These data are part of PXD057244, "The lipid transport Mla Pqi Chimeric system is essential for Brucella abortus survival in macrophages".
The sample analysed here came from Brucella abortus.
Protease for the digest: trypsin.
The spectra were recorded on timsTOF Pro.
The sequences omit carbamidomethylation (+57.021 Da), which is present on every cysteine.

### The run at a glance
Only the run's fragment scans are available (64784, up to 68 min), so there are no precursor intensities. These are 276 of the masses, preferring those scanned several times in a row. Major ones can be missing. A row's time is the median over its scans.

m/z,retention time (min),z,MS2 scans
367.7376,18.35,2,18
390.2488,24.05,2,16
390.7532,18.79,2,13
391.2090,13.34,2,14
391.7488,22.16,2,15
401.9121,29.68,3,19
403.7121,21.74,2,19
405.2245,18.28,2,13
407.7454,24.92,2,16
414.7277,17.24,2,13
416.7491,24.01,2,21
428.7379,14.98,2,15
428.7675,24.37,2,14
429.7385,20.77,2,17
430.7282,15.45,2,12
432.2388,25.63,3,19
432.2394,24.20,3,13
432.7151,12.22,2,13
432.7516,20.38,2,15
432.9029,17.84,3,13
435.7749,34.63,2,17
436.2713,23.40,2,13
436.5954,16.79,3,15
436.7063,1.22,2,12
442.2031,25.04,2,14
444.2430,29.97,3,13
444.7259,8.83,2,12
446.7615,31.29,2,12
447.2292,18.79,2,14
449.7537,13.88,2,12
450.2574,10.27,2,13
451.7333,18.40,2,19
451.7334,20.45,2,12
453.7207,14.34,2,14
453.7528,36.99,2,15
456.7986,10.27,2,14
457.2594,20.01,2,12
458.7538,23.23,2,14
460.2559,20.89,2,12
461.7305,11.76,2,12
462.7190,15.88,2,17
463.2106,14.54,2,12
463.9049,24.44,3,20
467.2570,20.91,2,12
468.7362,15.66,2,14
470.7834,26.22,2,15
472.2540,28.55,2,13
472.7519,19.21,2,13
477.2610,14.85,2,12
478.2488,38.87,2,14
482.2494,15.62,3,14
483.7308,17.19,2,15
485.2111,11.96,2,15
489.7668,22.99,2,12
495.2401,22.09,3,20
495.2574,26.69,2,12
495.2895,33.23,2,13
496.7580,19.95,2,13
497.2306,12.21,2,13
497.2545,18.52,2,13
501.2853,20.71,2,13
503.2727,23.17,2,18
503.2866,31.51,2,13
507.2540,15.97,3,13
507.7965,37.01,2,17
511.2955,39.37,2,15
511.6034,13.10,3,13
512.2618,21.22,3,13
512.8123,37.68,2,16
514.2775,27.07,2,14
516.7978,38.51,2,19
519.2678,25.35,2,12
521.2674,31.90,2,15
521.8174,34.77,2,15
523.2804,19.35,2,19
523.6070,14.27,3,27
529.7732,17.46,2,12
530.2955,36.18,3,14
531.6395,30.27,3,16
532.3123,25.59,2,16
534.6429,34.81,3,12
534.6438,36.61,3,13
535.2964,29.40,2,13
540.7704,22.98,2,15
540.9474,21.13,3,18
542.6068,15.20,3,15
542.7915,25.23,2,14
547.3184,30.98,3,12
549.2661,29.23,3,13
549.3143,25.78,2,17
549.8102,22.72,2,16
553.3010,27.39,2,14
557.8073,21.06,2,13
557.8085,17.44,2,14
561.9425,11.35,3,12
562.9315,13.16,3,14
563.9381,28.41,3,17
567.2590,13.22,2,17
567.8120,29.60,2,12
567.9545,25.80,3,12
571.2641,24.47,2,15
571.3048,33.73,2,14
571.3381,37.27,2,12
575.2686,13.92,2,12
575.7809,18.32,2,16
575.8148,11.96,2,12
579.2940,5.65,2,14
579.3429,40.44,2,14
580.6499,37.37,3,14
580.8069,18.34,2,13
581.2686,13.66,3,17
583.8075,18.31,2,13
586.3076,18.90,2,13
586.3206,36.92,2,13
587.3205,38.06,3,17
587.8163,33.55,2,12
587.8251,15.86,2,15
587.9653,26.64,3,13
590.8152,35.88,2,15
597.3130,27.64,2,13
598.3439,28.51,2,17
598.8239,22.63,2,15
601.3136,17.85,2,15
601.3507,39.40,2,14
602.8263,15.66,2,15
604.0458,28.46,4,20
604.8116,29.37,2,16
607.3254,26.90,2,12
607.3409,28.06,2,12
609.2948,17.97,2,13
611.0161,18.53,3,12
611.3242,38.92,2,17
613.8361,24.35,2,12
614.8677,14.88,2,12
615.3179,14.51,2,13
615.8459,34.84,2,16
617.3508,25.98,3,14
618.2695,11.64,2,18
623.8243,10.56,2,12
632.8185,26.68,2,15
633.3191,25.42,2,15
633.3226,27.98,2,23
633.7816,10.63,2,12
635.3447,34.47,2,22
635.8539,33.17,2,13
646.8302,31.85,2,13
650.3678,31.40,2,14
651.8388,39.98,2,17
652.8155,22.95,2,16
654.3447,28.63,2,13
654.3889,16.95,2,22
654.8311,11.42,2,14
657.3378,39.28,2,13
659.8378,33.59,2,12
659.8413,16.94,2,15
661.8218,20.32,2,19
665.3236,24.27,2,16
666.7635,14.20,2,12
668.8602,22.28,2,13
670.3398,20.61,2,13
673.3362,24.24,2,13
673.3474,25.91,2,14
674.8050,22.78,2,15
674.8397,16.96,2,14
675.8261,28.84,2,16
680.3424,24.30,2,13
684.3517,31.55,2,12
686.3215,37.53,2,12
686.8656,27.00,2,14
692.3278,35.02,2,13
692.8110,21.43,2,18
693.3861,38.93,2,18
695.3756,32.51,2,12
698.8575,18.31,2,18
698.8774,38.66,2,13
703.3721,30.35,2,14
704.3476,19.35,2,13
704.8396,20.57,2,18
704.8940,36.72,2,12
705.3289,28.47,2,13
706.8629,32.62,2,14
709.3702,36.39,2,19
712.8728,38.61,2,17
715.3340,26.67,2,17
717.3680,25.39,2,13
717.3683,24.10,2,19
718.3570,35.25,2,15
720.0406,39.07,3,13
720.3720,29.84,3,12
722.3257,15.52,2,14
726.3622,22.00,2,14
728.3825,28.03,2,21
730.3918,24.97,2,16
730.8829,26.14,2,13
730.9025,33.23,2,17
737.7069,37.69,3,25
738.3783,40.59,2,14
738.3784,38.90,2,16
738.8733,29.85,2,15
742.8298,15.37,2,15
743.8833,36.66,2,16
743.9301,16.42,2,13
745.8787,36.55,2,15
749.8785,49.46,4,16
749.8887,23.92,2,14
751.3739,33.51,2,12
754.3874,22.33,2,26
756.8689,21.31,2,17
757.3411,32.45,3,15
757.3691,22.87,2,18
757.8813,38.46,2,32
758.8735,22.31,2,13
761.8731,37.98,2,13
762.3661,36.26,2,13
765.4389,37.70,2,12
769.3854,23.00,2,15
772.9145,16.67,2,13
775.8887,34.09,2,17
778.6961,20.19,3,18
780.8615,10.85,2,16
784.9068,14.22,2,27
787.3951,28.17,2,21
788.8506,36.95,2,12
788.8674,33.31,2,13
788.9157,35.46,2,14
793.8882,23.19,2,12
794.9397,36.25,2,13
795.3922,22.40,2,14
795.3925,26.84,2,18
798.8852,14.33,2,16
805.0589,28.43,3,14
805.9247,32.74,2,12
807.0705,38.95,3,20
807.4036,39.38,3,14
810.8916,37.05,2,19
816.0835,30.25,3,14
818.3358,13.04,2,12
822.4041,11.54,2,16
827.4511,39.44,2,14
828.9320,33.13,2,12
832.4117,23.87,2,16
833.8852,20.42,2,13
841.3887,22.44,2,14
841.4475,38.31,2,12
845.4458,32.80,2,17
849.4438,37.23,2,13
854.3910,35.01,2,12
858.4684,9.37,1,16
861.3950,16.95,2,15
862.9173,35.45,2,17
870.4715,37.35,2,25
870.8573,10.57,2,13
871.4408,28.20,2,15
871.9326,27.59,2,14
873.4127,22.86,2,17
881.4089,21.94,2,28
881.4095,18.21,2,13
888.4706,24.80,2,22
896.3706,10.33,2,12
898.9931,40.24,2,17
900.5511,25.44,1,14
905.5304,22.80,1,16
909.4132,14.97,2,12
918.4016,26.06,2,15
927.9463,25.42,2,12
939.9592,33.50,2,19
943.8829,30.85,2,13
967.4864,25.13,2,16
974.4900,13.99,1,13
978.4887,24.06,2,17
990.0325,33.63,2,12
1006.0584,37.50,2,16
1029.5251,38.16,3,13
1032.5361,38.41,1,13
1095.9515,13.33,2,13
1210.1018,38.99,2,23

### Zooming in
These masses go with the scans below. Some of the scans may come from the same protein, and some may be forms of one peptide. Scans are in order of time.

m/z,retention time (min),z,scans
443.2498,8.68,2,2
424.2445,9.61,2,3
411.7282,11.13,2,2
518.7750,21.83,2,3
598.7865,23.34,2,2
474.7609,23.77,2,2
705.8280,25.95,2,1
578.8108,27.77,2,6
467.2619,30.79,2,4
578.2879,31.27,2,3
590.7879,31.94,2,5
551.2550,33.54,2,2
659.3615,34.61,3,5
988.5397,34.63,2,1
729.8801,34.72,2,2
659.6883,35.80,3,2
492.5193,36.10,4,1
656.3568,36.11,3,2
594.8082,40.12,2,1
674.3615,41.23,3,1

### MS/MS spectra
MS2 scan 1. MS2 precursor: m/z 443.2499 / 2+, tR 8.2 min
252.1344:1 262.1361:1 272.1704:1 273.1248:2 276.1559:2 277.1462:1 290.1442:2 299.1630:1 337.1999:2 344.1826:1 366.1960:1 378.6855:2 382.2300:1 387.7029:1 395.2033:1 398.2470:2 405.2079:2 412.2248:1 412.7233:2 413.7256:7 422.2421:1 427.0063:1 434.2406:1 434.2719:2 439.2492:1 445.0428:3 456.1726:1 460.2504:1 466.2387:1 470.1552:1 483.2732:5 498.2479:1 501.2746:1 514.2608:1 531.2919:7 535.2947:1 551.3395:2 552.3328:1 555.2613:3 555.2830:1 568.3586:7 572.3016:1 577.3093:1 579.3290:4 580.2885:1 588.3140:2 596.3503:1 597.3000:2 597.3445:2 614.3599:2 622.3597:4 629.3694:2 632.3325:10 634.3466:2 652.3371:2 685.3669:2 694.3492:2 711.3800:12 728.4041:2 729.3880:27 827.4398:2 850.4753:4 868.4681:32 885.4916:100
Peak identities: 290.14 y2 +DR, 460.25 y4 +GL, 531.29 y5 +A, 632.33 y6 +T, 729.39 y7 +P, 483.27 b5, 596.35 b6 +L, 711.38 b7 +D, 514.26 y5-NH3, 337.20 b3-H2O, 466.24 b5-NH3, 579.33 b6-NH3, 694.35 b7-NH3, 568.36 a6, 434.24 precursor-H2O++, 885.49 precursor
Top candidate: RPTAGLDR, near certain, 99%

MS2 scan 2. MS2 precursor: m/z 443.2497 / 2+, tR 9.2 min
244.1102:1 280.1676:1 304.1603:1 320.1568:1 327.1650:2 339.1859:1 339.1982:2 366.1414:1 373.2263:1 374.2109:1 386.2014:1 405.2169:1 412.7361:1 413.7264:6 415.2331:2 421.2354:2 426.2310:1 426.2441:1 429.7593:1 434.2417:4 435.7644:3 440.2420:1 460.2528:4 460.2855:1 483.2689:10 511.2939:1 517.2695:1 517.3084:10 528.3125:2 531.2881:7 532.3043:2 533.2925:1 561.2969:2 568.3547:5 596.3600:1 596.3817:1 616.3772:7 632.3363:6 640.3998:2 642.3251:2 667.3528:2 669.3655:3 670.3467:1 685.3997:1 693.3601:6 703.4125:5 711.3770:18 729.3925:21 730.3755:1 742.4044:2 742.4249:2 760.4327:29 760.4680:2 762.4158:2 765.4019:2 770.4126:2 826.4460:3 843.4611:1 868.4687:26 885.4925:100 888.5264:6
The same precursor as scan 1. Shared peaks include scan 1's b5, b6, b7, y4, y5, y6 and y7.
Peak identities: 460.25 y4, 531.29 y5 +A, 632.34 y6 +T, 729.39 y7 +P, 426.24 b4, 483.27 b5 +G, 596.36 b6 +L, 711.38 b7 +D, 386.20 y3-NH3, 693.36 b7-H2O, 568.35 a6, 434.24 precursor-H2O++, 885.49 precursor, 327.17 int. PTAG
Top candidate: RPTAGLDR, near certain, 99%

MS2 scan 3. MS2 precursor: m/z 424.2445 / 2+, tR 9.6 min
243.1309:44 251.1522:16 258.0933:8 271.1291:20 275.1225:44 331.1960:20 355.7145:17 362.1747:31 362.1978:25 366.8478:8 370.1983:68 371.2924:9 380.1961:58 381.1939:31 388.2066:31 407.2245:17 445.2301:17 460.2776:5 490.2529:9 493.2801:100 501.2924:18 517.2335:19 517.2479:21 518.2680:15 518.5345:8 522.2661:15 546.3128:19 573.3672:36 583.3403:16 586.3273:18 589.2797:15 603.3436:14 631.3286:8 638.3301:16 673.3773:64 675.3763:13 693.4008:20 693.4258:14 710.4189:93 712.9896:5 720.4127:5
Peak identities: 460.28 y4, 573.37 y5 +L, 710.42 y6 +H, 355.71 y6++, 275.12 b2 +HH, 388.21 b3 +L, 517.25 b4 +E, 693.40 y6-NH3, 370.20 b3-H2O, 493.28 int. HLEL
Top candidate: HHLELAK, near certain, 98%

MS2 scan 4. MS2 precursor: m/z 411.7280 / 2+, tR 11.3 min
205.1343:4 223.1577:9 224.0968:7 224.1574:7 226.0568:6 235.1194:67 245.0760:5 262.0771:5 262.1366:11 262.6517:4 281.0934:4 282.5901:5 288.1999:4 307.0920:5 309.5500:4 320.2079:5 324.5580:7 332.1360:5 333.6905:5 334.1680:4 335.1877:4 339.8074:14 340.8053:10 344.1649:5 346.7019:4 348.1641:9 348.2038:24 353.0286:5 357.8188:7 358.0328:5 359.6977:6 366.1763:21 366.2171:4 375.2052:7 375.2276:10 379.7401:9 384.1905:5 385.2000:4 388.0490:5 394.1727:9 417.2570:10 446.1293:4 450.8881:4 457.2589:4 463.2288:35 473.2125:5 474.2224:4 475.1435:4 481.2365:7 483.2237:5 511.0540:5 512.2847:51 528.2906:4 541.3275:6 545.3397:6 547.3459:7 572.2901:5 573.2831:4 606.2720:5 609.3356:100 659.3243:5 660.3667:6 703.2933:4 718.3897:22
Peak identities: 262.14 y2 +DK, 375.23 y3 +I, 512.28 y4 +H, 609.34 y5 +P, 659.32 b6-NH3, 348.20 int. PHI, 366.18 int. HID, 463.23 int. PHID
Top candidate: NVPHIDK, very likely, 90%

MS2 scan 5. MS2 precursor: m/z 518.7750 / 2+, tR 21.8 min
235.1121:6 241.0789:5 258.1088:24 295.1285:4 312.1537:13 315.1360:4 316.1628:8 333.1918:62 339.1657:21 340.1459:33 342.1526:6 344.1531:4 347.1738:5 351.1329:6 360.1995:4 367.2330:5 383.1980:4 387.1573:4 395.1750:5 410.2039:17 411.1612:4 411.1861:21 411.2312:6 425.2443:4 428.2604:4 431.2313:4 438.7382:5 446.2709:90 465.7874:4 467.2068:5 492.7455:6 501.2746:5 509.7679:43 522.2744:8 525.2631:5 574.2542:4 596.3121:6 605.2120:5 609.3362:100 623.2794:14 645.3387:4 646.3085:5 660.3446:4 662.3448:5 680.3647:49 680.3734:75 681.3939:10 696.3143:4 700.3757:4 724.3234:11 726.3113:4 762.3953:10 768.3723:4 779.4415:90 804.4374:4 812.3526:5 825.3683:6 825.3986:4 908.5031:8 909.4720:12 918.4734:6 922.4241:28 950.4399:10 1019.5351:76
Peak identities: 333.19 y3 +TGR, 446.27 y4 +L, 609.34 y5 +Y, 680.37 y6 +A, 779.44 y7 +V, 258.11 b2 +QE, 316.16 y3-NH3, 428.26 y4-H2O, 241.08 b2-NH3, 339.17 b3-H2O, 410.20 b4-H2O, 411.19 b4-NH3, 574.25 b5-NH3, 509.77 precursor-H2O++
Top candidate: QEVAYLTGR, near certain, 99%

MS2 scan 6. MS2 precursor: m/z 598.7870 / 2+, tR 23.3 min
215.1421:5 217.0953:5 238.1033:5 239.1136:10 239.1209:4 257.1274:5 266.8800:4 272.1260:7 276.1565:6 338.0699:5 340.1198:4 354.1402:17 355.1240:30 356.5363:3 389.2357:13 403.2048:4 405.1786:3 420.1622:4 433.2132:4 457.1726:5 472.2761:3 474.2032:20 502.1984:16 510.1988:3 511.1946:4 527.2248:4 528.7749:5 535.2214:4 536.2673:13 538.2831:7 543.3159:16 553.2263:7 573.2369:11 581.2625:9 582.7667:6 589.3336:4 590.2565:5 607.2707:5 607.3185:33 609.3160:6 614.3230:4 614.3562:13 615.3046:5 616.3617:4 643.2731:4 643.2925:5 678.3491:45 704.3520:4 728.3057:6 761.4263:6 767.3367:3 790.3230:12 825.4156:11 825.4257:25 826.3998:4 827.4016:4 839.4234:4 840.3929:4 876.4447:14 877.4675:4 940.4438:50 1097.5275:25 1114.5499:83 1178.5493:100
Peak identities: 276.16 y2 +EK, 389.24 y3 +I, 536.27 y4 +M[Oxidation], 607.32 y5 +A, 678.35 y6 +A, 825.42 y7 +F, 940.44 y8 +D, 257.13 b2 +QQ, 590.26 b5 +DFA, 472.28 y4-CH4SO, 543.32 y5-CH4SO, 876.44 y8-CH4SO, 239.11 b2-H2O, 354.14 b3-H2O, 355.12 b3-NH3, 502.20 b4-NH3, 573.24 b5-NH3, 643.29 b6-H2O, 790.32 b7-H2O, 405.18 int. DFAA
Top candidate: QQDFAAM[Oxidation]IEK, near certain, 99%

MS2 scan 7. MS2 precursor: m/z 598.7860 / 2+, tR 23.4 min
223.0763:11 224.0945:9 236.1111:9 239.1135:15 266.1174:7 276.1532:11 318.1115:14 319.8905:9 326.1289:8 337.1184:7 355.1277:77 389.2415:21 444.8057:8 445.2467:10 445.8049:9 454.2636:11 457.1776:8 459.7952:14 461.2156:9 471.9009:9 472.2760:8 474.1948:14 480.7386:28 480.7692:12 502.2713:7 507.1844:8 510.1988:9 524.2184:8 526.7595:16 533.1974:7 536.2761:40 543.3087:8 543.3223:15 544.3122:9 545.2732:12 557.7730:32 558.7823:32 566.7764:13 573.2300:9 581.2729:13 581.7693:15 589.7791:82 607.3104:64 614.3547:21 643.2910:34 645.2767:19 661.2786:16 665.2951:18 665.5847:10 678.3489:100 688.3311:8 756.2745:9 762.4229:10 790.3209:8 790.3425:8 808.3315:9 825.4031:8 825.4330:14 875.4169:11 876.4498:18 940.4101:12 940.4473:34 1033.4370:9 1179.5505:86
Same precursor as scan 6 and at about the same time. Recurring here: scan 6's y2, y3, y4, y5, y6 and y8.
Peak identities: 276.15 y2 +EK, 389.24 y3 +I, 536.28 y4 +M[Oxidation], 607.31 y5 +A, 678.35 y6 +A, 940.45 y8 +DF, 808.33 b7, 472.28 y4-CH4SO, 614.35 y6-CH4SO, 876.45 y8-CH4SO, 239.11 b2-H2O, 355.13 b3-NH3, 573.23 b5-NH3, 643.29 b6-H2O, 790.32 b7-H2O, 1033.44 b9-NH3, 589.78 precursor-H2O++
Top candidate: QQDFAAM[Oxidation]IEK, near certain, 99%

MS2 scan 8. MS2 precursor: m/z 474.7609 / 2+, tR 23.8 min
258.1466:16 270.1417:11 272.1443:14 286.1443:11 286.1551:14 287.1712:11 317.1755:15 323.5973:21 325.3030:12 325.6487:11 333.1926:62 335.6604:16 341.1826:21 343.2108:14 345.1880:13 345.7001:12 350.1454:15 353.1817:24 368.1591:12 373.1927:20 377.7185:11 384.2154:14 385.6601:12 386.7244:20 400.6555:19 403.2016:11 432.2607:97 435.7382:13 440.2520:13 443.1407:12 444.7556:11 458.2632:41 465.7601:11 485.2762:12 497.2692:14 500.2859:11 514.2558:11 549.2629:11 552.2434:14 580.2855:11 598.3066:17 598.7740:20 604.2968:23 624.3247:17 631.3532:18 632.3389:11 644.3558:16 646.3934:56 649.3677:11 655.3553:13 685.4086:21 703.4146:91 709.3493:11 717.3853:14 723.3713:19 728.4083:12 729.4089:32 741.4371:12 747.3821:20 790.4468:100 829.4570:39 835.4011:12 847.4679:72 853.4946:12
Peak identities: 333.19 y2 +WK, 432.26 y3 +V, 646.39 y5 +TI, 703.41 y6 +G, 790.45 y7 +S, 847.47 y8 +G, 685.41 y6-H2O, 386.72 y7-H2O++, 829.46 y8-H2O, 465.76 precursor-H2O++, 286.16 int. VW, 500.29 int. TIVW
Top candidate: TGSGTIVWK, near certain, 99%

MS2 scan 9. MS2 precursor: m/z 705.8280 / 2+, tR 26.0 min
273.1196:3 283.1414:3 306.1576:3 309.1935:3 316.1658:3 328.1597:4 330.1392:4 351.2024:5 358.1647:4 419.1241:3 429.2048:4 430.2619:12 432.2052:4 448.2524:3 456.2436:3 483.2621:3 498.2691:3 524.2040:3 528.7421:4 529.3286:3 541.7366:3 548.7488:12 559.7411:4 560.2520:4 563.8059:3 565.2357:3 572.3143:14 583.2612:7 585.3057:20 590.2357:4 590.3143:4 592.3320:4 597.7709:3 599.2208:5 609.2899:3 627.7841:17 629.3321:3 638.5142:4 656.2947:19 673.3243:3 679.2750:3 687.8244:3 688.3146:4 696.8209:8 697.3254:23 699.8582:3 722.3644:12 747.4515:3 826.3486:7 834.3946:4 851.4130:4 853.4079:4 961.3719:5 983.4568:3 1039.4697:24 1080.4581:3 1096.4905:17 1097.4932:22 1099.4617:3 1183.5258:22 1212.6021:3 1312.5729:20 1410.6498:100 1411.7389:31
Peak identities: 351.20 y3 +GFK, 498.27 y4 +F, 585.31 y5 +S, 722.36 y6 +H, 851.41 y7 +E, 1039.47 y9 +GM, 1096.49 y10 +G, 548.75 y10++, 1183.53 y11 +S, 627.78 y12++ +A, 656.29 y13++ +G, 560.25 b7, 826.35 b9 +EH, 583.26 y11-H2O++, 1099.46 b12-H2O, 696.82 precursor-H2O++, 1410.65 precursor, 273.12 int. GASG, 1097.49 y10 iso1
Top candidate: VGASGGMEHSFGFK, near certain, 99%

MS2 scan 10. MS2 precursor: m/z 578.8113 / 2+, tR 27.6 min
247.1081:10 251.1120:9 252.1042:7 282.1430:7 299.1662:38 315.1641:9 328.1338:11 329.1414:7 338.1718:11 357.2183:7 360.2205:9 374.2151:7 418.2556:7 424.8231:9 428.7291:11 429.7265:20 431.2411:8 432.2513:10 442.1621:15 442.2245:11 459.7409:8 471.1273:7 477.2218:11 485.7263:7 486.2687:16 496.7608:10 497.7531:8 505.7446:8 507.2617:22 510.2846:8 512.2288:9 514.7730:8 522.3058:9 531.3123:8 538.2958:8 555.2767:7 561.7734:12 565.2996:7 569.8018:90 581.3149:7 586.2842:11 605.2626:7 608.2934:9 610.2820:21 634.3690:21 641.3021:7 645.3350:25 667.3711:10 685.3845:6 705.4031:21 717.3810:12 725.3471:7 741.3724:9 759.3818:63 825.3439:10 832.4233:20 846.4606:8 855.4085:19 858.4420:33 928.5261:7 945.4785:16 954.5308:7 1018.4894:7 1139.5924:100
Peak identities: 431.24 y3 +FHK, 645.34 y5 +DV, 759.38 y6 +N, 858.44 y7 +V, 429.73 y7++, 486.27 y8++ +L, 514.77 y9++ +G, 299.17 b3 +QGL, 741.37 y6-H2O, 282.14 b3-NH3, 610.28 b6-NH3, 496.76 b9-H2O++, 569.80 precursor-H2O++
Top candidate: QGLVNDVFHK, near certain, 99%

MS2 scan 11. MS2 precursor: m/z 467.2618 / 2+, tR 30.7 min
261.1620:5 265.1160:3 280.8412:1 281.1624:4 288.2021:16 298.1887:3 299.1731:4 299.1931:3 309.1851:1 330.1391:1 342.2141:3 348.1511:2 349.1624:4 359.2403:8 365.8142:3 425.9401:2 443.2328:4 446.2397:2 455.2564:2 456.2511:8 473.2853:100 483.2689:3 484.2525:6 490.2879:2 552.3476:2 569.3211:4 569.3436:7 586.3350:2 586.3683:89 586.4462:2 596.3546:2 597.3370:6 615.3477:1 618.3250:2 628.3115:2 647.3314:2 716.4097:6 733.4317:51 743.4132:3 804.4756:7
Peak identities: 288.20 y2 +IR, 359.24 y3 +A, 473.29 y4 +N, 586.37 y5 +I, 733.43 y6 +F, 804.48 y7 +A, 348.15 b3 +EAF, 342.21 y3-NH3, 456.25 y4-NH3, 569.34 y5-NH3, 716.41 y6-NH3, 330.14 b3-H2O, 443.23 b4-H2O, 628.31 b6-H2O, 261.16 int. FI, 299.17 int. INA, 446.24 int. AFIN
Top candidate: EAFINAIR, near certain, 99%

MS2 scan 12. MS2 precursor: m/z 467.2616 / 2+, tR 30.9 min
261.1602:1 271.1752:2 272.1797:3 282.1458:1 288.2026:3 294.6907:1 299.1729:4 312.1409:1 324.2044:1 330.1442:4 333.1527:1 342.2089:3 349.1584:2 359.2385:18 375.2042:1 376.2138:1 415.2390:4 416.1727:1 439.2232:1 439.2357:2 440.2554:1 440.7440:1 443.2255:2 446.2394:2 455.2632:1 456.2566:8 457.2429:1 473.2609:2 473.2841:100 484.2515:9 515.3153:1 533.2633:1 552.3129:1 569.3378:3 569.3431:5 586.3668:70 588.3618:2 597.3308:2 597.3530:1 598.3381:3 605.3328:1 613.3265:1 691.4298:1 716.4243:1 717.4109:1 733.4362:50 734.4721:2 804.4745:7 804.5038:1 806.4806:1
The same precursor as scan 11 and at about the same time. Recurring here: that scan's y2, y3, y4, y5, y6 and y7.
Peak identities: 288.20 y2 +IR, 359.24 y3 +A, 473.28 y4 +N, 586.37 y5 +I, 733.44 y6 +F, 804.47 y7 +A, 271.18 y2-NH3, 342.21 y3-NH3, 456.26 y4-NH3, 569.34 y5-NH3, 330.14 b3-H2O, 443.23 b4-H2O, 261.16 int. FI, 299.17 int. INA, 375.20 int. FIN, 446.24 int. AFIN
Top candidate: EAFINAIR, near certain, 99%

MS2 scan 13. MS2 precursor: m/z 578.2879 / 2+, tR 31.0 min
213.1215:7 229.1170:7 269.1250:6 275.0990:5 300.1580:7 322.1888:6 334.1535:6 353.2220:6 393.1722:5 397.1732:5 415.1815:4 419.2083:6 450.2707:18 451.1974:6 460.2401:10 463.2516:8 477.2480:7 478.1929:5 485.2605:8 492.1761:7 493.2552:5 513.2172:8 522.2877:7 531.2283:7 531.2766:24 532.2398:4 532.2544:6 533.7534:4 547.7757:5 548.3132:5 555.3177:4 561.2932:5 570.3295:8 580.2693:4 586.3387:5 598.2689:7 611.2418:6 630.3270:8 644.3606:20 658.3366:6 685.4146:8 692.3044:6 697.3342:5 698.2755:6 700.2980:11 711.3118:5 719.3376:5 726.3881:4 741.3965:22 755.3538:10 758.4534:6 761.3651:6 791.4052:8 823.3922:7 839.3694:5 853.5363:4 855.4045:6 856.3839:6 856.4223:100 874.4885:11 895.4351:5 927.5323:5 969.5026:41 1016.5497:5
Peak identities: 450.27 y4, 741.40 y6 +YQ, 856.42 y7 +D, 969.50 y8 +I, 485.26 y8++, 300.16 b3 +GEI, 415.18 b4 +D, 561.29 y5-NH3, 397.17 b4-H2O
Top candidate: GEIDYQGFVK, very likely, 90%

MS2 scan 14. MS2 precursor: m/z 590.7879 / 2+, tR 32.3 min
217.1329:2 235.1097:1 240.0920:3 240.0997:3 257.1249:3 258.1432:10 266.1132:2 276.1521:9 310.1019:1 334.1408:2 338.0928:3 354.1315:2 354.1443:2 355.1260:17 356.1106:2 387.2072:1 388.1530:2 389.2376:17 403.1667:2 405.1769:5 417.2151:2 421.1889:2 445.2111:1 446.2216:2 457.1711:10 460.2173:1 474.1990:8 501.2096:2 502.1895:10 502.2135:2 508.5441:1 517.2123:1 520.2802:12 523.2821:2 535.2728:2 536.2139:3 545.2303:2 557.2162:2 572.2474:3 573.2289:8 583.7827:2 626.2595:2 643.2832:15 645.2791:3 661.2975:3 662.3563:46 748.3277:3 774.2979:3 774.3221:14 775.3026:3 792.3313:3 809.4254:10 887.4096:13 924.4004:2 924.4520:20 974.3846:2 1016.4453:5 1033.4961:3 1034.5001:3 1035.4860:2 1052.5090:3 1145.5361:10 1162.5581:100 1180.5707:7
Against scan 7, the neutral mass is about 16.00 Da lighter. Recurring here: scan 7's y2 and y3. Shifted by that mass: that scan's b7 to 792.33, y4 to 520.28, y6 to 662.36, y8 to 924.45.
Peak identities: 276.15 y2 +EK, 389.24 y3 +I, 520.28 y4 +M, 662.36 y6 +AA, 809.43 y7 +F, 924.45 y8 +D, 1052.51 y9 +Q, 257.12 b2 +QQ, 661.30 b6, 792.33 b7 +M, 258.14 y2-H2O, 1034.50 y9-H2O, 1035.49 y9-NH3, 240.10 b2-NH3, 354.14 b3-H2O, 355.13 b3-NH3, 501.21 b4-H2O, 502.19 b4-NH3, 572.25 b5-H2O, 573.23 b5-NH3, 643.28 b6-H2O, 774.32 b7-H2O, 775.30 b7-NH3, 887.41 b8-H2O, 1016.45 b9-H2O, 1180.57 precursor, 334.14 int. DFA, 387.21 int. AAMI, 405.18 int. DFAA, 421.19 int. FAAM, 445.21 int. AMIE
Top candidate: QQDFAAMIEK, near certain, 99%

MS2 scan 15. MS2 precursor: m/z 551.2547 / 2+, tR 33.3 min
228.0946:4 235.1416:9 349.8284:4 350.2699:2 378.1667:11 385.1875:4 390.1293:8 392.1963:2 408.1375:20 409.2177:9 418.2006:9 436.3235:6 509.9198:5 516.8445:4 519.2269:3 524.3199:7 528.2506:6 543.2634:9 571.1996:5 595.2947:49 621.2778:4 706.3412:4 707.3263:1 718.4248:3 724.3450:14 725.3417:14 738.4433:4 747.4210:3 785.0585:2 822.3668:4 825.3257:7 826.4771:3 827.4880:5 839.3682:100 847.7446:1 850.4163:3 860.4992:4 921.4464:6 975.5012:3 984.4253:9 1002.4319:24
Peak identities: 409.22 y3 +SFR, 595.29 y4 +W, 724.35 y5 +E, 839.37 y6 +D, 1002.43 y7 +Y, 378.17 b3 +VYD, 392.20 y3-NH3, 706.34 y5-H2O, 707.33 y5-NH3, 984.43 y7-H2O, 235.14 a2, 390.13 int. YDE-H2O, 408.14 int. YDE
Top candidate: VYDEWSFR, near certain, 99%

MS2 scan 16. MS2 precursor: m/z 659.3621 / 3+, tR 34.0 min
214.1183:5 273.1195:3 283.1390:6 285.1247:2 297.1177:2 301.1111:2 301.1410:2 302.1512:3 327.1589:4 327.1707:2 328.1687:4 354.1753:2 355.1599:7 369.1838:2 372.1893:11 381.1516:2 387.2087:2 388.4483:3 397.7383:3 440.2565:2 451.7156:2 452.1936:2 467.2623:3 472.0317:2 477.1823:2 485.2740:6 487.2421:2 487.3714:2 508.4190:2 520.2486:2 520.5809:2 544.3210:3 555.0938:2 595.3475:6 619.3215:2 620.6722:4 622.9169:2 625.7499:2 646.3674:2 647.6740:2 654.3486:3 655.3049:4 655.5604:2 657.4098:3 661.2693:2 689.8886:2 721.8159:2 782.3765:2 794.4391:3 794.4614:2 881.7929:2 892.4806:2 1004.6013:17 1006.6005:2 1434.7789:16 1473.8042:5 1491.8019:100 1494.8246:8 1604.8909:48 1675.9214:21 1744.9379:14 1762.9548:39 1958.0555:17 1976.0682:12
Peak identities: 544.32 y5, 657.41 y6 +L, 794.46 y7 +H, 397.74 y7++, 1004.60 y9 +PI, 595.35 y11++ +NA, 1434.78 y14 +GST, 1491.80 y15 +G, 1604.89 y16 +I, 1675.92 y17 +A, 1762.95 y18 +S, 214.12 b2 +VN, 372.19 b4 +SA, 485.27 b5 +I, 1473.80 y15-H2O, 794.44 y16-NH3++, 1744.94 y18-H2O, 283.14 b3-H2O, 354.18 b4-H2O, 355.16 b4-NH3, 467.26 b5-H2O, 892.48 b19-H2O++, 1976.07 precursor, 273.12 int. NSA, 646.37 int. PIHLNA
Top candidate: VNSAIGGSTNAPIHLNALAR, near certain, 99%

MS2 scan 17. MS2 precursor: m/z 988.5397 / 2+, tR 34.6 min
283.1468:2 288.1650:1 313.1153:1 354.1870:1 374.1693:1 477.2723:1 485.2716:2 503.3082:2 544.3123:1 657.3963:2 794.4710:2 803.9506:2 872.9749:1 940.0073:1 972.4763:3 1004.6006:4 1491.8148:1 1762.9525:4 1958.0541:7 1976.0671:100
Same neutral mass as scan 16, at another charge. Shared peaks include that scan's b5, y5, y6, y7, y9, y15 and y18.
Peak identities: 544.31 y5, 657.40 y6 +L, 794.47 y7 +H, 1004.60 y9 +PI, 1491.81 y15, 1762.95 y18 +SAI, 485.27 b5, 972.48 b11, 872.97 y18-H2O++, 1976.07 precursor
Top candidate: VNSAIGGSTNAPIHLNALAR, very likely, 90%

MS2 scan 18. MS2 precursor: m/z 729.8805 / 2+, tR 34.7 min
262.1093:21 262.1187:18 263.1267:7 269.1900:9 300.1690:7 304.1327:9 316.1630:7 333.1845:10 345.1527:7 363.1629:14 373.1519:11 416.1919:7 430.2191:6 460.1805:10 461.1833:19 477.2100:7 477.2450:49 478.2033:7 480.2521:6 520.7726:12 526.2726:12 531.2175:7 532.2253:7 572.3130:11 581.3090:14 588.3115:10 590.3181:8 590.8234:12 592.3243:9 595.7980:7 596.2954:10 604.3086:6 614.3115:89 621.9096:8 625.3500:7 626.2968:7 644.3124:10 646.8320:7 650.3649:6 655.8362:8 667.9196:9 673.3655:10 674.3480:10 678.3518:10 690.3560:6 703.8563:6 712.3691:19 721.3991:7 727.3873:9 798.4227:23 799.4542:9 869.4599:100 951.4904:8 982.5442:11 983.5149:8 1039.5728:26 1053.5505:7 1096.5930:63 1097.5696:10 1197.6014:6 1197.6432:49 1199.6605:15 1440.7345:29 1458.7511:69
Peak identities: 477.25 y4, 614.31 y5 +H, 727.39 y6 +L, 798.42 y7 +A, 869.46 y8 +A, 982.54 y9 +I, 1039.57 y10 +G, 1096.59 y11 +G, 1197.64 y12 +T, 262.12 b2 +NF, 363.16 b3 +T, 477.21 b5 +GG, 316.16 y2-NH3, 596.30 y5-H2O, 590.32 y12-H2O++, 345.15 b3-H2O, 460.18 b5-NH3, 644.31 b7-NH3, 526.27 b11-H2O++, 1458.75 precursor
Top candidate: NFTGGIAALHSGWK, near certain, 99%

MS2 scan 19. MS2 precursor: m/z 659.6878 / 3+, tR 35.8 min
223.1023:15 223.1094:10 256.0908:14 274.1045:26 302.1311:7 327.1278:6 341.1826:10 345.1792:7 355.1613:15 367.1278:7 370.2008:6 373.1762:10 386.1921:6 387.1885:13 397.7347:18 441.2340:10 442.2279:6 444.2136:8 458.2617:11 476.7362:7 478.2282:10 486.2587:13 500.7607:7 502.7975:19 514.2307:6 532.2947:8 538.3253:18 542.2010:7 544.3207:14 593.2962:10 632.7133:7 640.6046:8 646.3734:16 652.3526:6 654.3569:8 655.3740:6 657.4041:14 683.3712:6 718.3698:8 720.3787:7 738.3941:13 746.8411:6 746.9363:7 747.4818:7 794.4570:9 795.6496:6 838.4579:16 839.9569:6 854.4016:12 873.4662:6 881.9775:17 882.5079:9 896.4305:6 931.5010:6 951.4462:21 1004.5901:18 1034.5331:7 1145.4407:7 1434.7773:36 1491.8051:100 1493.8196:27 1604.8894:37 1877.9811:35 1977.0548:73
Compared with scan 17, the neutral mass is about 0.98 Da heavier. Recurring here: scan 17's y5, y6, y7, y9 and y15. Moved by the same mass: that scan's b5 to 486.26.
Peak identities: 544.32 y5, 657.40 y6 +L, 794.46 y7 +H, 397.73 y7++, 1004.59 y9 +PI, 502.80 y9++, 538.33 y10++ +A, 1434.78 y14, 1491.81 y15 +G, 1604.89 y16 +I, 838.46 y17++ +A, 881.98 y18++ +S, 1877.98 y19 +N[Deamidated], 302.13 b3 +VN[Deamidated]S, 373.18 b4 +A, 486.26 b5 +I, 873.47 y18-NH3++, 355.16 b4-H2O, 345.18 a4, 458.26 a5, 1977.05 precursor, 256.09 int. N[Deamidated]SA-H2O, 274.10 int. N[Deamidated]SA, 387.19 int. N[Deamidated]SAI
Top candidate: VN[Deamidated]SAIGGSTNAPIHLNALAR, near certain, 98%

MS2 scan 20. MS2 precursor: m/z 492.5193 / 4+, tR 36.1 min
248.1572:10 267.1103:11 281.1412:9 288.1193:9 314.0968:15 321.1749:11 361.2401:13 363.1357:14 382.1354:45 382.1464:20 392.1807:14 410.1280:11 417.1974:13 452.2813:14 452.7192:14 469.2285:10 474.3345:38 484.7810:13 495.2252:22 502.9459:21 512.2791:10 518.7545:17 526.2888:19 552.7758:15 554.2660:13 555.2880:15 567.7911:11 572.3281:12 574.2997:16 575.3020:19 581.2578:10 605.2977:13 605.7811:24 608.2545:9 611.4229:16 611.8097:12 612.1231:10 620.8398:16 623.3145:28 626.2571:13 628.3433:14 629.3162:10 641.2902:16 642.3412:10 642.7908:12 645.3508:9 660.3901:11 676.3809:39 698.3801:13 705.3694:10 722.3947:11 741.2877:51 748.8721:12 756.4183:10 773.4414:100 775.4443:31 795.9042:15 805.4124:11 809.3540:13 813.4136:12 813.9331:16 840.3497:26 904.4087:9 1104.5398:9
Peak identities: 248.16 y2 +TK, 361.24 y3 +L, 474.33 y4 +I, 676.38 y6 +SD, 773.44 y7 +P, 698.38 y12++, 572.33 y5-NH3, 756.42 y7-NH3, 620.84 y11-H2O++, 382.14 int. HED, 526.29 int. PSDIL
Top candidate: IVEMVHEDLKPSDILTK, very likely, 90%

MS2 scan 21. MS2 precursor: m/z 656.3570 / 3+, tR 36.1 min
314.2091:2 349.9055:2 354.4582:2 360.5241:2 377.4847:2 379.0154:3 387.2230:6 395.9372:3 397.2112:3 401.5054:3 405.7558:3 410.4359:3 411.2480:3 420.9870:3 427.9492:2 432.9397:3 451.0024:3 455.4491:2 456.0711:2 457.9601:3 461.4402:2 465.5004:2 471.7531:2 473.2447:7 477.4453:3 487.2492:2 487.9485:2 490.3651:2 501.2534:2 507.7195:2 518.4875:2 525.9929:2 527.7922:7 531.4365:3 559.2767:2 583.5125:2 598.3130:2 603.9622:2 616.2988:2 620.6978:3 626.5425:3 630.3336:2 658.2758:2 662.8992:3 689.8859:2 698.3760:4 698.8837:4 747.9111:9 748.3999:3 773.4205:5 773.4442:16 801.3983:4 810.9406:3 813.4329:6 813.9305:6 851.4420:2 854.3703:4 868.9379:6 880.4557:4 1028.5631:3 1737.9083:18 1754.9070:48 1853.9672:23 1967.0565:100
Peak identities: 773.44 y7, 387.22 y7++, 698.38 y12++, 747.91 y13++ +V, 813.43 y14++ +M, 1754.91 y15 +E, 1853.97 y16 +V, 473.24 b4, 868.94 y15-H2O++, 851.44 b15-H2O++, 314.21 a3, 1967.06 precursor, 698.88 y12++ iso1, 813.93 y14++ iso1
Top candidate: IVEMVHEDLKPSDILTK, very likely, 90%

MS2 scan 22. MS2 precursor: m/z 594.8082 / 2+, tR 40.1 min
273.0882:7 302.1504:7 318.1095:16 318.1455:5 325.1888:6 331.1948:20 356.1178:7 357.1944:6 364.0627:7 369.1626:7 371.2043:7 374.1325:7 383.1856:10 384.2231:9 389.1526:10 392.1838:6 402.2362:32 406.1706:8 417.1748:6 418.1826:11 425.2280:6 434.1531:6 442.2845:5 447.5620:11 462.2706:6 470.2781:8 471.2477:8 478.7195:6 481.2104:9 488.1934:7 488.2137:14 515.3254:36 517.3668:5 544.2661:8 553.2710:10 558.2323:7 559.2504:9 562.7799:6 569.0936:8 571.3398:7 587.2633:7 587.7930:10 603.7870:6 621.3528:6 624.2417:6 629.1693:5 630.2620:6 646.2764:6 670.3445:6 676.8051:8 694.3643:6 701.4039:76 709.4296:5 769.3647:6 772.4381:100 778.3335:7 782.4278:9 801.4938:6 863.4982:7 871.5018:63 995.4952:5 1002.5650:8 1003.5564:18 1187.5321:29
Peak identities: 331.19 y3 +PSK, 402.24 y4 +A, 515.33 y5 +L, 701.40 y6 +W, 772.44 y7 +A, 871.50 y8 +V, 318.11 b3 +DAM, 417.17 b4 +V, 488.21 b5 +A, 384.22 y4-H2O, 769.36 b7-H2O, 302.15 int. AMV, 357.19 int. VAW, 371.20 int. AWL, 470.28 int. VAWL
Top candidate: DAMVAWLAPSK, near certain, 99%

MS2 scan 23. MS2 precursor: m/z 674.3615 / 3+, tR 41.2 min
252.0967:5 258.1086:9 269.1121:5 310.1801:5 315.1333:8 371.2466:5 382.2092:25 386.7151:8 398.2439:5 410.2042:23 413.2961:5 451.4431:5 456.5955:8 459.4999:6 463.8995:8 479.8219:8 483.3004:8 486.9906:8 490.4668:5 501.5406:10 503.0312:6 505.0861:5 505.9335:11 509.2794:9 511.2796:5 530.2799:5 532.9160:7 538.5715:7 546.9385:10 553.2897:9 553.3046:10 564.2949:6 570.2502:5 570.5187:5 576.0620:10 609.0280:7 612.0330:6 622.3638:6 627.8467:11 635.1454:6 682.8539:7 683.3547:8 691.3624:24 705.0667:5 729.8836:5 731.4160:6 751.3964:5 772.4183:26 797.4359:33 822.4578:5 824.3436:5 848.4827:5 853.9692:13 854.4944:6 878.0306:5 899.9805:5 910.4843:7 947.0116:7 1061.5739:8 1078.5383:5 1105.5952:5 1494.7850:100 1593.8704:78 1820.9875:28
Peak identities: 772.42 y7, 386.72 y7++, 1105.60 y10 +PVH, 553.30 y10++, 691.36 y12++ +EF, 1494.79 y13 +I, 1593.87 y14 +V, 797.44 y14++, 853.97 y15++ +I, 1820.99 y17 +GG, 258.11 b3 +EAG, 315.13 b4 +G, 682.85 y12-NH3++, 410.20 b5-H2O, 509.28 b6-H2O, 622.36 b7-H2O, 751.40 b8-H2O, 683.35 y12-NH3++ iso1
Top candidate: EAGGIVIEFPVHPIQETGK, very likely, 90%

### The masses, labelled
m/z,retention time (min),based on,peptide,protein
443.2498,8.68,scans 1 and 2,RPTAGLDR,"Dehydratase, IlvD/Edd family (Q579F7)"
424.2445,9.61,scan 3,HHLELAK,"Dehydratase, IlvD/Edd family (Q579F7)"
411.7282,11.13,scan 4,NVPHIDK,ubiE
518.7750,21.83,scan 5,QEVAYLTGR,"Dehydratase, IlvD/Edd family (Q579F7)"
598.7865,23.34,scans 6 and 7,QQDFAAM[Oxidation]IEK,ubiE
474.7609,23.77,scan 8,TGSGTIVWK,"Dehydratase, IlvD/Edd family (Q579F7)"
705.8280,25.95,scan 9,VGASGGMEHSFGFK,ubiE
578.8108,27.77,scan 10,QGLVNDVFHK,ubiE
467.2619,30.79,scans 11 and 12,EAFINAIR,"Dehydratase, IlvD/Edd family (Q579F7)"
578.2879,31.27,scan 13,GEIDYQGFVK,"Dehydratase, IlvD/Edd family (Q579F7)"
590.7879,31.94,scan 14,QQDFAAMIEK,ubiE
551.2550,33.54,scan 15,VYDEWSFR,ubiE
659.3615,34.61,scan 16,VNSAIGGSTNAPIHLNALAR,"Dehydratase, IlvD/Edd family (Q579F7)"
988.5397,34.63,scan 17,VNSAIGGSTNAPIHLNALAR,"Dehydratase, IlvD/Edd family (Q579F7)"
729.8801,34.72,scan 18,NFTGGIAALHSGWK,ubiE
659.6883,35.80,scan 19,VN[Deamidated]SAIGGSTNAPIHLNALAR,"Dehydratase, IlvD/Edd family (Q579F7)"
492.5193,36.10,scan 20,IVEMVHEDLKPSDILTK,"Dehydratase, IlvD/Edd family (Q579F7)"
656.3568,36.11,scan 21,IVEMVHEDLKPSDILTK,"Dehydratase, IlvD/Edd family (Q579F7)"
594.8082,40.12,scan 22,DAMVAWLAPSK,ubiE
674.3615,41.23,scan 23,EAGGIVIEFPVHPIQETGK,"Dehydratase, IlvD/Edd family (Q579F7)"

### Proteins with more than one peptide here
- Scans 1, 2, 3, 5, 8, 11, 12, 13, 16, 17, 19, 20, 21 and 23: 9 peptides of Dehydratase, IlvD/Edd family (BruAb2_0293, Q579F7). These scans cover residues 66-72, 80-106, 167-175, 183-192, 238-246 and 248-292 of its 601 residues.
- Scans 4, 6, 7, 9, 10, 14, 15, 18 and 22: 7 peptides of Ubiquinone/menaquinone biosynthesis C-methyltransferase UbiE (ubiE, Q576Q0). These scans cover residues 17-30, 38-47, 69-79, 163-169, 200-207, 236-245 and 255-268 of its 269 residues.